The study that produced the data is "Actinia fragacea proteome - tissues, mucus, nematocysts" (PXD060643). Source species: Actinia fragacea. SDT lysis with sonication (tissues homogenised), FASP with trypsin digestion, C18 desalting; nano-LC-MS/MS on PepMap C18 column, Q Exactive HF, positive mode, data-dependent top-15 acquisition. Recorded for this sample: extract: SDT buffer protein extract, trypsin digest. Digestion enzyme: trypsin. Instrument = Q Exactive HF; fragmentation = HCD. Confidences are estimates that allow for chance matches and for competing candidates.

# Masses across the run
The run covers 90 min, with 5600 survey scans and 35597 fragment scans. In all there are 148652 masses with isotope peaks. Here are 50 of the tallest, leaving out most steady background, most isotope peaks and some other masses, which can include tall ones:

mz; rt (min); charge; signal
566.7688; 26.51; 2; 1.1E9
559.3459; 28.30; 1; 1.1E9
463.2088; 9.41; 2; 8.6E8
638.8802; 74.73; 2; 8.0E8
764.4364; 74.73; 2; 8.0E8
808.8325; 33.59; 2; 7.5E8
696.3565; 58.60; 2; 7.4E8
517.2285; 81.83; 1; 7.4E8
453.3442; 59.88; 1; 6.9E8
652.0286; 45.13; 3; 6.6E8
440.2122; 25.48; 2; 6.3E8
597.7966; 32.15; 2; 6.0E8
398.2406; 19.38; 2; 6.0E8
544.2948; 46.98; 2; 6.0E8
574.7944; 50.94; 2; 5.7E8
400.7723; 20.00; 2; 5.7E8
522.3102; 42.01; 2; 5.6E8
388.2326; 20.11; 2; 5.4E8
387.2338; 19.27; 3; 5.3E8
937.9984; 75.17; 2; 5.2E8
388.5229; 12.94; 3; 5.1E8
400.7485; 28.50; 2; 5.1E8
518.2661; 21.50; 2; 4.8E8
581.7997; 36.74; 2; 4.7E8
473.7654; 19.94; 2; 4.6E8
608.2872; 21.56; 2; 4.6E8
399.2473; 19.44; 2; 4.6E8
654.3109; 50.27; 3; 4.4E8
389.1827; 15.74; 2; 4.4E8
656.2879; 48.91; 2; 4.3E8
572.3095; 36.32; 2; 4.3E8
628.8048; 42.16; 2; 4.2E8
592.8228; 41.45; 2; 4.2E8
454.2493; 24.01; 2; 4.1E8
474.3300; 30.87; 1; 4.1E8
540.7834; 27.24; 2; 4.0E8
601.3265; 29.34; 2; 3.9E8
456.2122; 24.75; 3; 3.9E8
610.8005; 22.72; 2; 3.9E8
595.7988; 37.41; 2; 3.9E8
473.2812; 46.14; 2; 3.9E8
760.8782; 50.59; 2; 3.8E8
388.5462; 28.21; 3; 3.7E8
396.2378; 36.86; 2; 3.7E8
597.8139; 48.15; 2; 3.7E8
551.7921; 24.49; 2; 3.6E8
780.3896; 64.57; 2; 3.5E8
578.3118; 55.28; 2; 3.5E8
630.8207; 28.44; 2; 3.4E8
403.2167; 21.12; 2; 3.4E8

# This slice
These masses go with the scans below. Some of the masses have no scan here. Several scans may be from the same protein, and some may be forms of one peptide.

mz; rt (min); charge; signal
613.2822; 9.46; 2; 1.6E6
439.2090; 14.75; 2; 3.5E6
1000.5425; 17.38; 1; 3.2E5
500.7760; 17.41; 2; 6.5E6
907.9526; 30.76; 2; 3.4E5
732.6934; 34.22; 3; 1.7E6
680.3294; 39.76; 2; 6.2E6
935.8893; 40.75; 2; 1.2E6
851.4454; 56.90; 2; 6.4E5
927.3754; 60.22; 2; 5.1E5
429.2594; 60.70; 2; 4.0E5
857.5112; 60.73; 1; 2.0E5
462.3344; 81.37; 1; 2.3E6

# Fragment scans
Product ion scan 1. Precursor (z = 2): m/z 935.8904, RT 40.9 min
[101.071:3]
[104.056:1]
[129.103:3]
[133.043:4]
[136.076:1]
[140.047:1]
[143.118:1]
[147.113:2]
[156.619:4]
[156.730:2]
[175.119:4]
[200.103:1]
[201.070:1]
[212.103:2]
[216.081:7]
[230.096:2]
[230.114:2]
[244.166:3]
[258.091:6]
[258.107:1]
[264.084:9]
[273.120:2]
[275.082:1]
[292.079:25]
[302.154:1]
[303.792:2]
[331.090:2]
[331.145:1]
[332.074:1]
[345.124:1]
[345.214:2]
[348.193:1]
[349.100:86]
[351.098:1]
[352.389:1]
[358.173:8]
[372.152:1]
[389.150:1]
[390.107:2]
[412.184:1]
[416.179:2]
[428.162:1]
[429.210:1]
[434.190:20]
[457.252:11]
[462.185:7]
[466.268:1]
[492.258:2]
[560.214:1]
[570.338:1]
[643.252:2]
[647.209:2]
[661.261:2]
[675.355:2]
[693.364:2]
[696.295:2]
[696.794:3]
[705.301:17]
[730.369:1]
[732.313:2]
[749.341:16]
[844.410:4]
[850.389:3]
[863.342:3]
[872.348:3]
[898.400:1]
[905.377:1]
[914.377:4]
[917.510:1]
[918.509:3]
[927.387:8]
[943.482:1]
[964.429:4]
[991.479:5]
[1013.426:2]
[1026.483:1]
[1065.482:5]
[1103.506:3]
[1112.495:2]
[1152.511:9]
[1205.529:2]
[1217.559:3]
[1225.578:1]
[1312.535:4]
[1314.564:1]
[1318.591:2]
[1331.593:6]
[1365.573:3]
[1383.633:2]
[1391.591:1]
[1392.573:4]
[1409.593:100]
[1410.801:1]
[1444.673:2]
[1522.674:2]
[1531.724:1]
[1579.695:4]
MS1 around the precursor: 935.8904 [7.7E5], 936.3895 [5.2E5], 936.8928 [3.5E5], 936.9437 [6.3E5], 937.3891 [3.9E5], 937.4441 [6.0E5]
Peak identities:
m/z 133.043: a1
m/z 136.076: immonium Y
m/z 175.119: y1
m/z 230.096: PC[Carbamidomethyl]-CO internal
m/z 258.091: PC[Carbamidomethyl] internal
m/z 264.084: a2
m/z 292.079: b2
m/z 302.154: MGI internal
m/z 331.090: b3-H2O
m/z 345.124: PC[Carbamidomethyl]S internal
m/z 349.100: b3
m/z 434.190: a4
m/z 462.185: b4
m/z 492.258: y4
m/z 560.214: PC[Carbamidomethyl]STN internal
m/z 661.261: PC[Carbamidomethyl]STNT internal
m/z 696.295: y12-H2O 2+
m/z 696.794: y12-NH3 2+
m/z 705.301: y12 2+
m/z 732.313: y6-NH3
m/z 749.341: y6
m/z 850.389: y7
m/z 964.429: y8
m/z 1065.482: y9
m/z 1152.511: y10
m/z 1312.535: y11
m/z 1391.591: y12-H2O
m/z 1392.573: y12-NH3
m/z 1409.593: y12
m/z 1522.674: y13
m/z 1579.695: y14
Putative peptide: C[Carbamidomethyl]MGIPC[Carbamidomethyl]STNTPC[Carbamidomethyl]GPYR
Assignment confidence: 0.99
From: Uncharacterized protein LOC116297541 (LOC116297541, A0A6P8I287, Actinia tenebrosa)

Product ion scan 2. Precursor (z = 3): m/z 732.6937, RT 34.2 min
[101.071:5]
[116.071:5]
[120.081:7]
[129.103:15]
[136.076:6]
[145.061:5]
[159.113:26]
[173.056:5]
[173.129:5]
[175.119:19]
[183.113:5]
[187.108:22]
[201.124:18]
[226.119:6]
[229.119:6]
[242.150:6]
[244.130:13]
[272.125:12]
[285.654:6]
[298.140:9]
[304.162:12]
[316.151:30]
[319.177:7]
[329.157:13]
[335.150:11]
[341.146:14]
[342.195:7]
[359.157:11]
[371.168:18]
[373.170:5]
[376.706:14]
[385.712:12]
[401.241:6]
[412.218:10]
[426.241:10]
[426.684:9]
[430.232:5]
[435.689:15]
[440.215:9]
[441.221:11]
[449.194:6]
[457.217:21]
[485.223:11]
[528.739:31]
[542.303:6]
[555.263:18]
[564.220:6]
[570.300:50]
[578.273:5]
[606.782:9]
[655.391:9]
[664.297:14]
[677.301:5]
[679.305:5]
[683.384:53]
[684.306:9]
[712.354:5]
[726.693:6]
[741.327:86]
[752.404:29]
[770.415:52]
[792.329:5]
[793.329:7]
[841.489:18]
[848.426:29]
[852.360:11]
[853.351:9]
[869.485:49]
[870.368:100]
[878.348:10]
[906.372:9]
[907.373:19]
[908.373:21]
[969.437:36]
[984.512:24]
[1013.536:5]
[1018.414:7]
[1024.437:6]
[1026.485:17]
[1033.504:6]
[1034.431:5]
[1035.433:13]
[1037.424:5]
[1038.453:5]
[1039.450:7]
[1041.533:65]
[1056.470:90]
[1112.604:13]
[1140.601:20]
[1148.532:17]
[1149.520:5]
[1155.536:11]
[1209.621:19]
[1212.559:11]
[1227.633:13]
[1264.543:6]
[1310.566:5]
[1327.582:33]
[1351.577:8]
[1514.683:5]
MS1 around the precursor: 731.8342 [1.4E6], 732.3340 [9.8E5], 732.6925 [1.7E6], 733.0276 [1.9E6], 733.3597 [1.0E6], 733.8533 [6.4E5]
Peak identities:
m/z 101.071: immonium Q
m/z 145.061: GD-CO internal
m/z 159.113: SV-CO internal
m/z 173.056: GD internal
m/z 173.129: LS-CO internal
m/z 175.119: y1
m/z 183.113: LS-H2O internal
m/z 187.108: SV internal
m/z 201.124: LS internal
m/z 226.119: GVS-H2O internal
m/z 229.119: VE internal
m/z 242.150: QL internal
m/z 244.130: GVS internal
m/z 272.125: VN[Deamidated]G internal
m/z 285.654: b5 2+
m/z 298.140: SVE-H2O internal
m/z 304.162: y2
m/z 316.151: SVE internal
m/z 329.157: b3
m/z 342.195: b6 2+
m/z 359.157: SVN[Deamidated]G internal
m/z 371.168: y6 2+
m/z 373.170: SVEG internal
m/z 376.706: b7-H2O 2+
m/z 385.712: b7 2+
m/z 426.241: b8-H2O 2+
m/z 426.684: y7-H2O 2+
m/z 435.689: y7 2+
m/z 441.221: y3
m/z 457.217: b4
m/z 485.223: y8 2+
m/z 528.739: y9 2+
m/z 542.303: a5
m/z 555.263: y4
m/z 570.300: b5
m/z 578.273: y10 2+
m/z 606.782: y11 2+
m/z 655.391: a6
m/z 664.297: y12 2+
m/z 683.384: b6
m/z 684.306: y5
m/z 726.693: prec-H2O 3+
m/z 741.327: y6
m/z 752.404: b7-H2O
m/z 770.415: b7
m/z 841.489: a8
m/z 852.360: y7-H2O
m/z 853.351: y7-NH3
m/z 869.485: b8
m/z 870.368: y7
m/z 969.437: y8
m/z 984.512: b9
m/z 1013.536: a10
m/z 1038.453: y9-H2O
m/z 1039.450: y9-NH3
m/z 1041.533: b10
m/z 1056.470: y9
m/z 1112.604: a11
m/z 1140.601: b11
m/z 1155.536: y10
m/z 1209.621: b12-H2O
m/z 1212.559: y11
m/z 1227.633: b12
m/z 1310.566: y12-NH3
m/z 1327.582: y12
Putative peptide: RGDQLLSVN[Deamidated]GVSVEGENHER
Assignment confidence: 0.99
From: Protein lin-7 homolog (LOC116293840, A0A6P8HQ15, Actinia tenebrosa)

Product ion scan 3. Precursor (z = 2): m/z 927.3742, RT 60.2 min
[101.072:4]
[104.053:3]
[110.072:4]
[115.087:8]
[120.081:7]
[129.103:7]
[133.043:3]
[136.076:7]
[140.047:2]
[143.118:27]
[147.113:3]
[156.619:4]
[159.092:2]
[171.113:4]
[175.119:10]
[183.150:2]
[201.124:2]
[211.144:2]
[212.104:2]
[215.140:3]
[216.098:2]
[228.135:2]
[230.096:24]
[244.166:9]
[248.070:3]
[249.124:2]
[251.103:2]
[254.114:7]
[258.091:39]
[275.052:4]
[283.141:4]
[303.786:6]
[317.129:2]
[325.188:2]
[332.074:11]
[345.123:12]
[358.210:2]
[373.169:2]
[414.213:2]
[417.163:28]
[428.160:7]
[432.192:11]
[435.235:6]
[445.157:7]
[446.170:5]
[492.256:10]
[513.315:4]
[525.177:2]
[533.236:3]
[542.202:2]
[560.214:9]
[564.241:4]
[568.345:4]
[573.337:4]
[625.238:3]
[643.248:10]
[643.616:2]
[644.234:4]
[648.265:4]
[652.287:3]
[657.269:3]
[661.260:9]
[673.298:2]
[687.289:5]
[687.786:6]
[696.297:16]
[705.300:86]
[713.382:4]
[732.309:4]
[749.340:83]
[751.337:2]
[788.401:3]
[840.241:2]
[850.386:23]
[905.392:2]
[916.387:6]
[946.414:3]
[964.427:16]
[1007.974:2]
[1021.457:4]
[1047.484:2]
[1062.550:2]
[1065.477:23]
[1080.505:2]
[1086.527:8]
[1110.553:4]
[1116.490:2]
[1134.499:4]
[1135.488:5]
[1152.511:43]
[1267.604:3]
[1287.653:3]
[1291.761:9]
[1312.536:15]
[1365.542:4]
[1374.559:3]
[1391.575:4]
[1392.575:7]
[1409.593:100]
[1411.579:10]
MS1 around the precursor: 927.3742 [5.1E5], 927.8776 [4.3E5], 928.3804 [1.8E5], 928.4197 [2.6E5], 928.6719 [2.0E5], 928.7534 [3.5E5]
Compared with scan 1, this peptide measures about 17.03 Da lighter. Recurring here: that scan's y6, y7, y8, y9, y10, y11, y12 and y12 2+. Shifted by that mass: that scan's b2 to 275.052, b3 to 332.074, b4 to 445.157.
Peak identities:
m/z 104.053: immonium M
m/z 133.043: immonium C(cam)
m/z 136.076: immonium Y
m/z 143.118: GI-CO internal
m/z 171.113: GI internal
m/z 175.119: y1
m/z 183.150: IP-CO internal
m/z 211.144: IP internal
m/z 216.098: TN internal
m/z 230.096: PC[Carbamidomethyl]-CO internal
m/z 248.070: C[Carbamidomethyl]S internal
m/z 258.091: PC[Carbamidomethyl] internal
m/z 275.052: b2
m/z 332.074: b3
m/z 345.123: PC[Carbamidomethyl]S internal
m/z 417.163: a4
m/z 435.235: y3
m/z 445.157: b4
m/z 446.170: PC[Carbamidomethyl]ST internal
m/z 492.256: y4
m/z 560.214: PC[Carbamidomethyl]STN internal
m/z 648.265: y11-NH3 2+
m/z 652.287: y5
m/z 661.260: PC[Carbamidomethyl]STNT internal
m/z 696.297: y12-H2O 2+
m/z 705.300: y12 2+
m/z 732.309: y6-NH3
m/z 749.340: y6
m/z 850.386: y7
m/z 946.414: y8-H2O
m/z 964.427: y8
m/z 1065.477: y9
m/z 1134.499: y10-H2O
m/z 1135.488: y10-NH3
m/z 1152.511: y10
m/z 1312.536: y11
m/z 1391.575: y12-H2O
m/z 1392.575: y12-NH3
m/z 1409.593: y12
Putative peptide: C[Pyro-carbamidomethyl]MGIPC[Carbamidomethyl]STNTPC[Carbamidomethyl]GPYR
Assignment confidence: 0.75
Competing matches: anything else (0.25)
From: Uncharacterized protein LOC116297541 (LOC116297541, A0A6P8I287, Actinia tenebrosa), if the peptide is right

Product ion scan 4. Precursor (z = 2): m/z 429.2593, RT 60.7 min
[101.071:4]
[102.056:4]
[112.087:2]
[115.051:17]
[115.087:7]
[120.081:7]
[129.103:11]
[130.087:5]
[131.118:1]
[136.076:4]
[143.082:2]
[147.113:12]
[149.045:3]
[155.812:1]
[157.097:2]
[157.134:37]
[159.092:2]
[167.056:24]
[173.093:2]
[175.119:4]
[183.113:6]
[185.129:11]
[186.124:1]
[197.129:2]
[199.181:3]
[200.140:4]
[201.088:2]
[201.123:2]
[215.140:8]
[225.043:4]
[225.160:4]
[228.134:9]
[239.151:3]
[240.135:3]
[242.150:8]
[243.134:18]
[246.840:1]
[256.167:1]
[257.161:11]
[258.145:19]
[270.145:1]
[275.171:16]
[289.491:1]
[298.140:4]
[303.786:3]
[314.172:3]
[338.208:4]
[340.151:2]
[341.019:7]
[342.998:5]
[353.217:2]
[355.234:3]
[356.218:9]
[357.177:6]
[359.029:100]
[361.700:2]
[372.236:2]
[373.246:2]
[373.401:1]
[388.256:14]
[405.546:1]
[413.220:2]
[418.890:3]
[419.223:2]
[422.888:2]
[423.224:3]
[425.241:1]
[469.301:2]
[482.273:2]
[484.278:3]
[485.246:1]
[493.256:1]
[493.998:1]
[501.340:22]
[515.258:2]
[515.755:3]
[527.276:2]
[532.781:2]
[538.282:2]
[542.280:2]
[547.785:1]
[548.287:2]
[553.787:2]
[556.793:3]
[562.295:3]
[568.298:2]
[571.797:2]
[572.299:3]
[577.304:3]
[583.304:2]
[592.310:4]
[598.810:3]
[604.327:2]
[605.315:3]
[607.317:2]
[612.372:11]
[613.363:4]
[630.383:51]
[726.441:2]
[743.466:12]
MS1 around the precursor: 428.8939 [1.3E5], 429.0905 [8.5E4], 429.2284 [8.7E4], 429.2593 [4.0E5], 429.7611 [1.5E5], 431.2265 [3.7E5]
Peak identities:
m/z 101.071: immonium Q
m/z 102.056: immonium E
m/z 115.051: b1
m/z 129.103: y1-H2O
m/z 130.087: y1-NH3
m/z 147.113: y1
m/z 200.140: a2
m/z 228.134: b2
m/z 257.161: y2-H2O
m/z 258.145: y2-NH3
m/z 275.171: y2
m/z 338.208: IEL-H2O internal
m/z 355.234: LLQ internal
m/z 356.218: IEL internal
m/z 357.177: b3
m/z 372.236: y6 2+
m/z 388.256: y3
m/z 469.301: IELL internal
m/z 484.278: ELLQ internal
m/z 501.340: y4
m/z 612.372: y5-H2O
m/z 630.383: y5
m/z 726.441: y6-NH3
m/z 743.466: y6
Putative peptide: [Carbamyl]-AIELLQK
Assignment confidence: 0.90
From: Protein lin-7 homolog (LOC116293840, A0A6P8HQ15, Actinia tenebrosa)

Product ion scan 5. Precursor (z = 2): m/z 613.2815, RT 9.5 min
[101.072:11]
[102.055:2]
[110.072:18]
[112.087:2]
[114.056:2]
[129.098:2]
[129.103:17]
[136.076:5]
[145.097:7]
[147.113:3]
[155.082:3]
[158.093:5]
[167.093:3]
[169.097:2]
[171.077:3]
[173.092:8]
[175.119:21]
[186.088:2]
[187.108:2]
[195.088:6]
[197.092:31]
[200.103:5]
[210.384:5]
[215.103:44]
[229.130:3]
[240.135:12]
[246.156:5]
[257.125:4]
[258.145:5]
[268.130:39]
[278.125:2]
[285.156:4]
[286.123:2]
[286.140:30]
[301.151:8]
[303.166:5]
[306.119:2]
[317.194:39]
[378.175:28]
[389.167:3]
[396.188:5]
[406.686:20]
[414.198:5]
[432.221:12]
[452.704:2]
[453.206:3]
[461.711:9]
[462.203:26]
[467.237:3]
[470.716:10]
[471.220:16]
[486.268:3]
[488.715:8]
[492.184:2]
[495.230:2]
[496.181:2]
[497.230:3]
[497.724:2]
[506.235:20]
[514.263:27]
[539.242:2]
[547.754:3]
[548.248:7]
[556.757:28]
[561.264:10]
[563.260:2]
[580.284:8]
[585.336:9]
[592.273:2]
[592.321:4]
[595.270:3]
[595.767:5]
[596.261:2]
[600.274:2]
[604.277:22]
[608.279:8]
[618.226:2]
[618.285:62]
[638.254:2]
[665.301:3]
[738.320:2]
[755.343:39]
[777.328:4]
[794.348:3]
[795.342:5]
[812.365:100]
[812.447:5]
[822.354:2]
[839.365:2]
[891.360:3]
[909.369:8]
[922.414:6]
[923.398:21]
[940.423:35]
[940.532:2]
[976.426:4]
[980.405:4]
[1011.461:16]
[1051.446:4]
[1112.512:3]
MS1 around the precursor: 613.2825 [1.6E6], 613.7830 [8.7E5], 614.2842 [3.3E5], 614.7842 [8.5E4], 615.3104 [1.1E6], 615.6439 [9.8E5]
Peak identities:
m/z 101.072: immonium Q
m/z 102.055: immonium E
m/z 110.072: immonium H
m/z 112.087: immonium R-NH3
m/z 114.056: b1
m/z 145.097: TA-CO internal
m/z 155.082: TA-H2O internal
m/z 158.093: y1-NH3
m/z 167.093: GH-CO internal
m/z 173.092: TA internal
m/z 175.119: y1
m/z 186.088: QG internal
m/z 187.108: a2
m/z 195.088: GH internal
m/z 197.092: b2-H2O
m/z 200.103: AQ internal
m/z 215.103: b2
m/z 229.130: y2-NH3
m/z 246.156: y2
m/z 257.125: AQG internal
m/z 258.145: a3
m/z 268.130: b3-H2O
m/z 286.140: b3
m/z 301.151: TAQ internal
m/z 317.194: y3
m/z 378.175: y7 2+
m/z 396.188: b4-H2O
m/z 406.686: y8 2+
m/z 414.198: b4
m/z 432.221: y4
m/z 453.206: b5-H2O
m/z 461.711: y9-H2O 2+
m/z 462.203: y9-NH3 2+
m/z 470.716: y9 2+
m/z 471.220: b5
m/z 497.230: y10-H2O 2+
m/z 497.724: y10-NH3 2+
m/z 506.235: y10 2+
m/z 547.754: y11-H2O 2+
m/z 548.248: y11-NH3 2+
m/z 556.757: y11 2+
m/z 561.264: y5
m/z 580.284: a6
m/z 600.274: y6-H2O
m/z 604.277: prec-H2O 2+
m/z 608.279: b6
m/z 618.285: y6
m/z 665.301: b7
m/z 738.320: y7-NH3
m/z 755.343: y7
m/z 794.348: b8
m/z 795.342: y8-NH3
m/z 812.365: y8
m/z 891.360: b9-H2O
m/z 909.369: b9
m/z 922.414: y9-H2O
m/z 923.398: y9-NH3
m/z 940.423: y9
m/z 980.405: b10
m/z 1011.461: y10
m/z 1051.446: b11
m/z 1112.512: y11
Putative peptide: [Acetyl]-ATAQGHGEDAAR
Assignment confidence: 0.99
From: Ras modification protein ERF4 (LOC116298657, A0A6P8I6T2, Actinia tenebrosa)

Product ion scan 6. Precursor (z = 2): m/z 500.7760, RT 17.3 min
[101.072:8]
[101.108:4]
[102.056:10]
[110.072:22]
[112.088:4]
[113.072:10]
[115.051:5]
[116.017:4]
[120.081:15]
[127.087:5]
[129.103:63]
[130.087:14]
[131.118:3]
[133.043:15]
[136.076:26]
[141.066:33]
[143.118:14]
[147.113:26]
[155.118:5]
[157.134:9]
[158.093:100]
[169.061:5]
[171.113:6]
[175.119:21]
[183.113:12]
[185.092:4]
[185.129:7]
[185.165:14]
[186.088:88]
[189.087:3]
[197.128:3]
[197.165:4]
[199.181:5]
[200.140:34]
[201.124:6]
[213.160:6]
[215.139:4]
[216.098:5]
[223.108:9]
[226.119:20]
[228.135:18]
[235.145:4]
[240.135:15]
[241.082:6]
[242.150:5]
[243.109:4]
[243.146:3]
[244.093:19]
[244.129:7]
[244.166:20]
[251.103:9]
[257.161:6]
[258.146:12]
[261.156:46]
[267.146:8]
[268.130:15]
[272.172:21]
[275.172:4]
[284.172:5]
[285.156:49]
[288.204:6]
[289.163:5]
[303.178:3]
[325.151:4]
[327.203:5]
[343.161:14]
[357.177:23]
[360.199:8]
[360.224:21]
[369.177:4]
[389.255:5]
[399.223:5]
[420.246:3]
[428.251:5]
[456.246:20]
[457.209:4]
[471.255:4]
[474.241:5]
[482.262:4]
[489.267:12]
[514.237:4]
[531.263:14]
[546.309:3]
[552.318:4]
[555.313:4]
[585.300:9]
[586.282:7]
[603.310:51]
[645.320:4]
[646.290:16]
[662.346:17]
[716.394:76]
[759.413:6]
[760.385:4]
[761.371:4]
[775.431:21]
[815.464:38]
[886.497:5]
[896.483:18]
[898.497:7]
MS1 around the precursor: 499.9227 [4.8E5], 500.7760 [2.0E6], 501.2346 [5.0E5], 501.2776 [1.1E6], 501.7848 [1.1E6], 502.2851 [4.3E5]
Peak identities:
m/z 101.108: immonium K
m/z 102.056: immonium E
m/z 129.103: y1-H2O
m/z 130.087: y1-NH3
m/z 143.118: AV-CO internal
m/z 147.113: y1
m/z 158.093: a2
m/z 169.061: b2-NH3
m/z 171.113: AV internal
m/z 185.165: VI-CO internal
m/z 186.088: b2
m/z 200.140: IN-CO internal
m/z 213.160: VI internal
m/z 216.098: NE-CO internal
m/z 228.135: IN internal
m/z 243.146: y2-H2O
m/z 244.093: NE internal
m/z 244.129: y2-NH3
m/z 257.161: a3
m/z 261.156: y2
m/z 267.146: b3-H2O
m/z 268.130: b3-NH3
m/z 285.156: b3
m/z 325.151: NEV-H2O internal
m/z 327.203: VIN internal
m/z 343.161: NEV internal
m/z 357.177: INE internal
m/z 360.224: y3
m/z 456.246: VINE internal
m/z 471.255: y4-H2O
m/z 489.267: y4
m/z 585.300: y5-H2O
m/z 586.282: y5-NH3
m/z 603.310: y5
m/z 716.394: y6
m/z 815.464: y7
m/z 886.497: y8
Putative peptide: NAVINEVNK
Assignment confidence: 0.99
From: Ectonucleoside triphosphate diphosphohydrolase 1-like (LOC116307083, A0A6P8J528, Actinia tenebrosa)

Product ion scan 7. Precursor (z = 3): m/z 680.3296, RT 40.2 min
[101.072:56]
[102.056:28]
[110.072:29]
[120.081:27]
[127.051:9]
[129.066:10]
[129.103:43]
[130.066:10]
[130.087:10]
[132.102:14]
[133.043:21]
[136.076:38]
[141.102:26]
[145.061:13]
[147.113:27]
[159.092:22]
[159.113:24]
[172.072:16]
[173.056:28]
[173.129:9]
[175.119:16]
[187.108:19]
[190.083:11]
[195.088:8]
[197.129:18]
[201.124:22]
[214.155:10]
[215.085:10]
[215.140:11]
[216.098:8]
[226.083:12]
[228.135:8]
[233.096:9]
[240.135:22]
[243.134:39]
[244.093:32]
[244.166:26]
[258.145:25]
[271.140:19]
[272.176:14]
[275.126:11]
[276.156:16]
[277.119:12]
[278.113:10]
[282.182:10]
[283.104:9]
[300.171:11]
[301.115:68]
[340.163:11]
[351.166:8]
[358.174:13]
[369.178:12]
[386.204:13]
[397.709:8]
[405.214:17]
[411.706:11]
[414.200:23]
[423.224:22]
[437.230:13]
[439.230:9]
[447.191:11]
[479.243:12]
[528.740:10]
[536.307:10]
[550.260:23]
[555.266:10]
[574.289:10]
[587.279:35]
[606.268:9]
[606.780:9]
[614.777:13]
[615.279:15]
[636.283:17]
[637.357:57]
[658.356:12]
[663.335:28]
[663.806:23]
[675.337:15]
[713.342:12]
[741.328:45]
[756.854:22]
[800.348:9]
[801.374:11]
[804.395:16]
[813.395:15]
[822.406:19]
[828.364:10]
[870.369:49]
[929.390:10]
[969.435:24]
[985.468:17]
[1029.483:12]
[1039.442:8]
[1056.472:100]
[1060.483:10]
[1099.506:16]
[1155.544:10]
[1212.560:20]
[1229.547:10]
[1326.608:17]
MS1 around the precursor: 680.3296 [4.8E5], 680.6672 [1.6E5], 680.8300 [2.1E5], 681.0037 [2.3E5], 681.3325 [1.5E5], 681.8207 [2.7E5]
Against scan 2, this peptide measures about 157.09 Da lighter. Shared peaks include scan 2's y6, y7, y8, y9, y9 2+, y10, y11 and y11 2+.
Peak identities:
m/z 101.072: immonium Q
m/z 102.056: immonium E
m/z 110.072: immonium H
m/z 145.061: a2
m/z 173.056: b2
m/z 175.119: y1
m/z 271.140: VNG internal
m/z 283.104: b3-H2O
m/z 301.115: b3
m/z 358.174: SVNG internal
m/z 386.204: a4
m/z 414.200: b4
m/z 528.740: y9 2+
m/z 555.266: y4
m/z 606.780: y11 2+
m/z 663.806: y12 2+
m/z 713.342: y13 2+
m/z 741.328: y6
m/z 756.854: y14 2+
m/z 804.395: y15-H2O 2+
m/z 813.395: y15 2+
m/z 870.369: y7
m/z 969.435: y8
m/z 1039.442: y9-NH3
m/z 1056.472: y9
m/z 1155.544: y10
m/z 1212.560: y11
m/z 1326.608: y12
Putative peptide: GDQLLSVNGVSVEGENHER
Assignment confidence: 0.99
From: Protein lin-7 homolog (LOC116293840, A0A6P8HQ15, Actinia tenebrosa)

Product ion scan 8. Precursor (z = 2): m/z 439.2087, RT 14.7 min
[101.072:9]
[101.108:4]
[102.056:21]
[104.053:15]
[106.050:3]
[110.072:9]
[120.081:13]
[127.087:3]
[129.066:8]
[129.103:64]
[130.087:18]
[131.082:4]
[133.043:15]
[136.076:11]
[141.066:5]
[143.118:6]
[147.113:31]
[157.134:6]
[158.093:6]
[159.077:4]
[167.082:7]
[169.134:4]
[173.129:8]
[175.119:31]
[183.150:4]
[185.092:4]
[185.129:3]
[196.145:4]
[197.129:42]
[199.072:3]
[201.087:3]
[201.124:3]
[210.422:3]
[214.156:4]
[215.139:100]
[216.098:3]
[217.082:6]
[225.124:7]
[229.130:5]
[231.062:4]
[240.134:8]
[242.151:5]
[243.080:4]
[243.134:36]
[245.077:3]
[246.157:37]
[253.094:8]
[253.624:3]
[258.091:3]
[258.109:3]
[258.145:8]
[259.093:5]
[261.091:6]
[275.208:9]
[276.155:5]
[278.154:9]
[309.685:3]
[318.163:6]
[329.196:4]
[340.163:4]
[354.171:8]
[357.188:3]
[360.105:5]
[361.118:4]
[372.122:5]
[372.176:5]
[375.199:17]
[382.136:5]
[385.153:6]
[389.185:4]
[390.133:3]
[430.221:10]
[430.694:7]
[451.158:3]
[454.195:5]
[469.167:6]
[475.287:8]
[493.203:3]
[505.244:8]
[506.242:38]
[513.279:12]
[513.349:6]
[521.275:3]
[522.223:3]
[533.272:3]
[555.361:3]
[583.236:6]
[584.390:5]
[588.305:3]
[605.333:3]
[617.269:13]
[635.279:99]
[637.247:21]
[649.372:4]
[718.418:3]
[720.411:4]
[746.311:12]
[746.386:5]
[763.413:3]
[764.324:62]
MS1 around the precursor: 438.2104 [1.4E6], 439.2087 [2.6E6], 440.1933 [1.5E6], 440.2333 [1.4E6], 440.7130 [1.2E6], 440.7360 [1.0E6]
Peak identities:
m/z 102.056: immonium E
m/z 104.053: immonium M
m/z 158.093: y1-NH3
m/z 175.119: y1
m/z 201.087: EA internal
m/z 215.139: a2
m/z 225.124: b2-H2O
m/z 229.130: y2-NH3
m/z 243.080: EM-H2O internal
m/z 243.134: b2
m/z 246.157: y2
m/z 253.624: y4 2+
m/z 259.093: EE internal
m/z 261.091: EM internal
m/z 354.171: b3-H2O
m/z 357.188: y3-H2O
m/z 372.122: EEM-H2O internal
m/z 372.176: b3
m/z 375.199: y3
m/z 390.133: EEM internal
m/z 430.694: prec-NH3 2+
m/z 506.242: y4
m/z 617.269: y5-H2O
m/z 635.279: y5
m/z 746.311: y6-H2O
m/z 764.324: y6
Putative peptide: LEEMEAR
Assignment confidence: 0.99
From: Protein lin-7 homolog (LOC116293840, A0A6P8HQ15, Actinia tenebrosa)

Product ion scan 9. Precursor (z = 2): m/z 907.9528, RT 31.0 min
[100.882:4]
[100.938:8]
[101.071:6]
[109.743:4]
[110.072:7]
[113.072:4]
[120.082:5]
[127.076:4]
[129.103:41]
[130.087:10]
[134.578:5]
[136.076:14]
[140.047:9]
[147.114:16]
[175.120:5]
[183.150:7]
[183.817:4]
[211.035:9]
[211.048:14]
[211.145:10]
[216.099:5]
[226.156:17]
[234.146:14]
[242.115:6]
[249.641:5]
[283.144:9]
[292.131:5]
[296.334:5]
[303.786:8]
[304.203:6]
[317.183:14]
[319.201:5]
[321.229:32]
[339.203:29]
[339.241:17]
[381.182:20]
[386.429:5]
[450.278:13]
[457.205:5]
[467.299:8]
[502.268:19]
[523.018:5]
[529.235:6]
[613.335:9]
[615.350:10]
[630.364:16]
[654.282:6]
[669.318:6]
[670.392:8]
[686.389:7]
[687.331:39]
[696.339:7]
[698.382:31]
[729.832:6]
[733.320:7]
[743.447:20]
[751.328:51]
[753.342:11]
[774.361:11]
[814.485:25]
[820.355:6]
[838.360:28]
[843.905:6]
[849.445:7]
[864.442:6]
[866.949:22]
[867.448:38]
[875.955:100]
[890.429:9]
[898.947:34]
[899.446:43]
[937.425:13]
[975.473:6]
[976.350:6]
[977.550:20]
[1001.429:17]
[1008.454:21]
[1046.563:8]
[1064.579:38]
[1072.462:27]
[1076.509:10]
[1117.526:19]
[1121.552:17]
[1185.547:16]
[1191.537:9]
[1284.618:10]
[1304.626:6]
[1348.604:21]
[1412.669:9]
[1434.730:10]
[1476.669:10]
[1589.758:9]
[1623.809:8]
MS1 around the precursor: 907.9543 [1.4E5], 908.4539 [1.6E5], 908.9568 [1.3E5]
Peak identities:
m/z 101.071: immonium Q
m/z 129.103: y1-H2O
m/z 130.087: y1-NH3
m/z 136.076: immonium Y
m/z 147.114: y1
m/z 183.150: PI-CO internal
m/z 211.145: PI internal
m/z 226.156: b2
m/z 234.146: y2
m/z 242.115: SPG internal
m/z 292.131: QY internal
m/z 317.183: y3-CH4SO
m/z 321.229: b3-H2O
m/z 339.203: PIQ internal
m/z 339.241: b3
m/z 381.182: y3
m/z 450.278: b4-NH3
m/z 467.299: b4
m/z 502.268: PIQY internal
m/z 613.335: b5-NH3
m/z 615.350: PIQYL internal
m/z 630.364: b5
m/z 654.282: y6
m/z 686.389: PIQYLA internal
m/z 687.331: y7-CH4SO
m/z 729.832: y13-H2O 2+
m/z 733.320: y7-H2O
m/z 743.447: b6
m/z 751.328: y7
m/z 774.361: y8-CH4SO
m/z 814.485: b7
m/z 820.355: y8-H2O
m/z 838.360: y8
m/z 843.905: y15 2+
m/z 875.955: prec-CH4SO 2+
m/z 898.947: prec-H2O 2+
m/z 899.446: prec-NH3 2+
m/z 937.425: y9-CH4SO
m/z 977.550: b8
m/z 1001.429: y9
m/z 1046.563: b9-H2O
m/z 1064.579: b9
m/z 1072.462: y10
m/z 1121.552: y11-CH4SO
m/z 1185.547: y11
m/z 1284.618: y12-CH4SO
m/z 1348.604: y12
m/z 1412.669: y13-CH4SO
m/z 1434.730: b13
m/z 1476.669: y13
m/z 1589.758: y14
Putative peptide: KPIQYLAYSPGSQ[Deamidated]M[Oxidation]SK
Assignment confidence: 0.95
From: Uncharacterized protein LOC116297541 (LOC116297541, A0A6P8I287, Actinia tenebrosa)

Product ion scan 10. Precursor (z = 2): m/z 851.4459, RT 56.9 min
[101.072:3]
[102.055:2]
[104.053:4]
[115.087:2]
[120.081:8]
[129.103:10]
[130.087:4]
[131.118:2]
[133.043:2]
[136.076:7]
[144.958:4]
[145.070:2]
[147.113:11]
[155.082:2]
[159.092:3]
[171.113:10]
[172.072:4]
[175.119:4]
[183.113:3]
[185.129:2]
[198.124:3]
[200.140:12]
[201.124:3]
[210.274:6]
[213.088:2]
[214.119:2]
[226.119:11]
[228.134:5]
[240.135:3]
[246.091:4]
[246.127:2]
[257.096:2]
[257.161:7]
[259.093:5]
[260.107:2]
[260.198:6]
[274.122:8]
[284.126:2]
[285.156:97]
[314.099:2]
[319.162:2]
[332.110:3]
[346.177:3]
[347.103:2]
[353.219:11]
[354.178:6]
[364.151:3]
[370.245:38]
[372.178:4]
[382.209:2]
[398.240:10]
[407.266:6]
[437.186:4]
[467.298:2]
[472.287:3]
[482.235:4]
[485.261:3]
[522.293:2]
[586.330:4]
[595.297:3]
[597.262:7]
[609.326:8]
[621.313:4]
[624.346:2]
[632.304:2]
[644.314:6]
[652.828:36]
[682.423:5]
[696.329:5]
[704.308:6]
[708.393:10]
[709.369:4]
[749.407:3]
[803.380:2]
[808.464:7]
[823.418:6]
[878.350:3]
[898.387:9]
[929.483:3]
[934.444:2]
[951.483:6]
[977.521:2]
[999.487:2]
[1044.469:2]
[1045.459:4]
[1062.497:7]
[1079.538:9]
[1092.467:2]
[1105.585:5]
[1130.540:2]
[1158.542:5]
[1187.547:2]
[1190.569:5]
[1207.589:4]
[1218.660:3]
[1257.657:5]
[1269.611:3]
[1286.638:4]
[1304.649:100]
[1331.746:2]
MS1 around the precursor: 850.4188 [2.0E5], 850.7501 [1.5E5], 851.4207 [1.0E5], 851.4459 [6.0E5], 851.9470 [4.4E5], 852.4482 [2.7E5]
Peak identities:
m/z 101.072: immonium Q
m/z 120.081: immonium F
m/z 129.103: y1-H2O
m/z 130.087: y1-NH3
m/z 147.113: y1
m/z 171.113: b2
m/z 172.072: GN internal
m/z 198.124: PQ-CO internal
m/z 200.140: NI-CO internal
m/z 226.119: PQ internal
m/z 228.134: NI internal
m/z 257.161: a3
m/z 260.198: y2
m/z 285.156: b3
m/z 354.178: PQQ internal
m/z 370.245: a4
m/z 382.209: GNIP internal
m/z 398.240: b4
m/z 407.266: y3
m/z 482.235: PQQQ internal
m/z 522.293: y4
m/z 595.297: y10-H2O 2+
m/z 597.262: PQQQD internal
m/z 609.326: y5
m/z 644.314: y11-NH3 2+
m/z 652.828: y11 2+
m/z 696.329: PQQQDV internal
m/z 708.393: y6
m/z 709.369: y12 2+
m/z 823.418: y7
m/z 934.444: y8-NH3
m/z 951.483: y8
m/z 1079.538: y9
m/z 1190.569: y10-NH3
m/z 1207.589: y10
m/z 1286.638: y11-H2O
m/z 1304.649: y11
Putative peptide: IGNIPQQQDVSDFLK
Assignment confidence: 0.99
From: phenylalanine 4-monooxygenase (LOC116292256, A0A6P8HG63, Actinia tenebrosa)

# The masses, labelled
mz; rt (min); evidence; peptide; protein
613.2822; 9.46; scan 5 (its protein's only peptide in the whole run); [Acetyl]-ATAQGHGEDAAR; Ras modification protein ERF4 (A0A6P8I6T2) (rests on one peptide)
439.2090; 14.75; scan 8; LEEMEAR; Protein lin-7 homolog (A0A6P8HQ15)
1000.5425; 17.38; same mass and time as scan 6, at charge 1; NAVINEVNK; Ectonucleoside triphosphate diphosphohydrolase 1-like (A0A6P8J528)
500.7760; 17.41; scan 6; NAVINEVNK; Ectonucleoside triphosphate diphosphohydrolase 1-like (A0A6P8J528)
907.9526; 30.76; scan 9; KPIQYLAYSPGSQ[Deamidated]M[Oxidation]SK; Uncharacterized protein LOC116297541 (A0A6P8I287)
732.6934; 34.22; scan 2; RGDQLLSVN[Deamidated]GVSVEGENHER; Protein lin-7 homolog (A0A6P8HQ15)
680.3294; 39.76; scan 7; GDQLLSVNGVSVEGENHER; Protein lin-7 homolog (A0A6P8HQ15)
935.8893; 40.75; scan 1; C[Carbamidomethyl]MGIPC[Carbamidomethyl]STNTPC[Carbamidomethyl]GPYR; Uncharacterized protein LOC116297541 (A0A6P8I287)
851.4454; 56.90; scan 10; IGNIPQQQDVSDFLK; phenylalanine 4-monooxygenase (A0A6P8HG63)
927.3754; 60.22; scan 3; C[Pyro-carbamidomethyl]MGIPC[Carbamidomethyl]STNTPC[Carbamidomethyl]GPYR (uncertain); Uncharacterized protein LOC116297541 (A0A6P8I287), if the peptide is right
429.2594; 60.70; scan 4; [Carbamyl]-AIELLQK; Protein lin-7 homolog (A0A6P8HQ15)
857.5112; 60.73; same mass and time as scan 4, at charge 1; [Carbamyl]-AIELLQK; Protein lin-7 homolog (A0A6P8HQ15)
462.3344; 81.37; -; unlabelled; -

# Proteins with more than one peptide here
- Scans 1 and 9: 2 peptides of Uncharacterized protein LOC116297541 (LOC116297541, A0A6P8I287, Actinia tenebrosa). These scans cover residues 68-83 and 222-237 of its 287 residues. Scan 3 may belong here too.
- Scans 2, 4, 7 and 8: 4 peptides of Protein lin-7 homolog (LOC116293840, A0A6P8HQ15, Actinia tenebrosa). These scans cover residues 49-55, 168-187 and 210-216 of its 226 residues.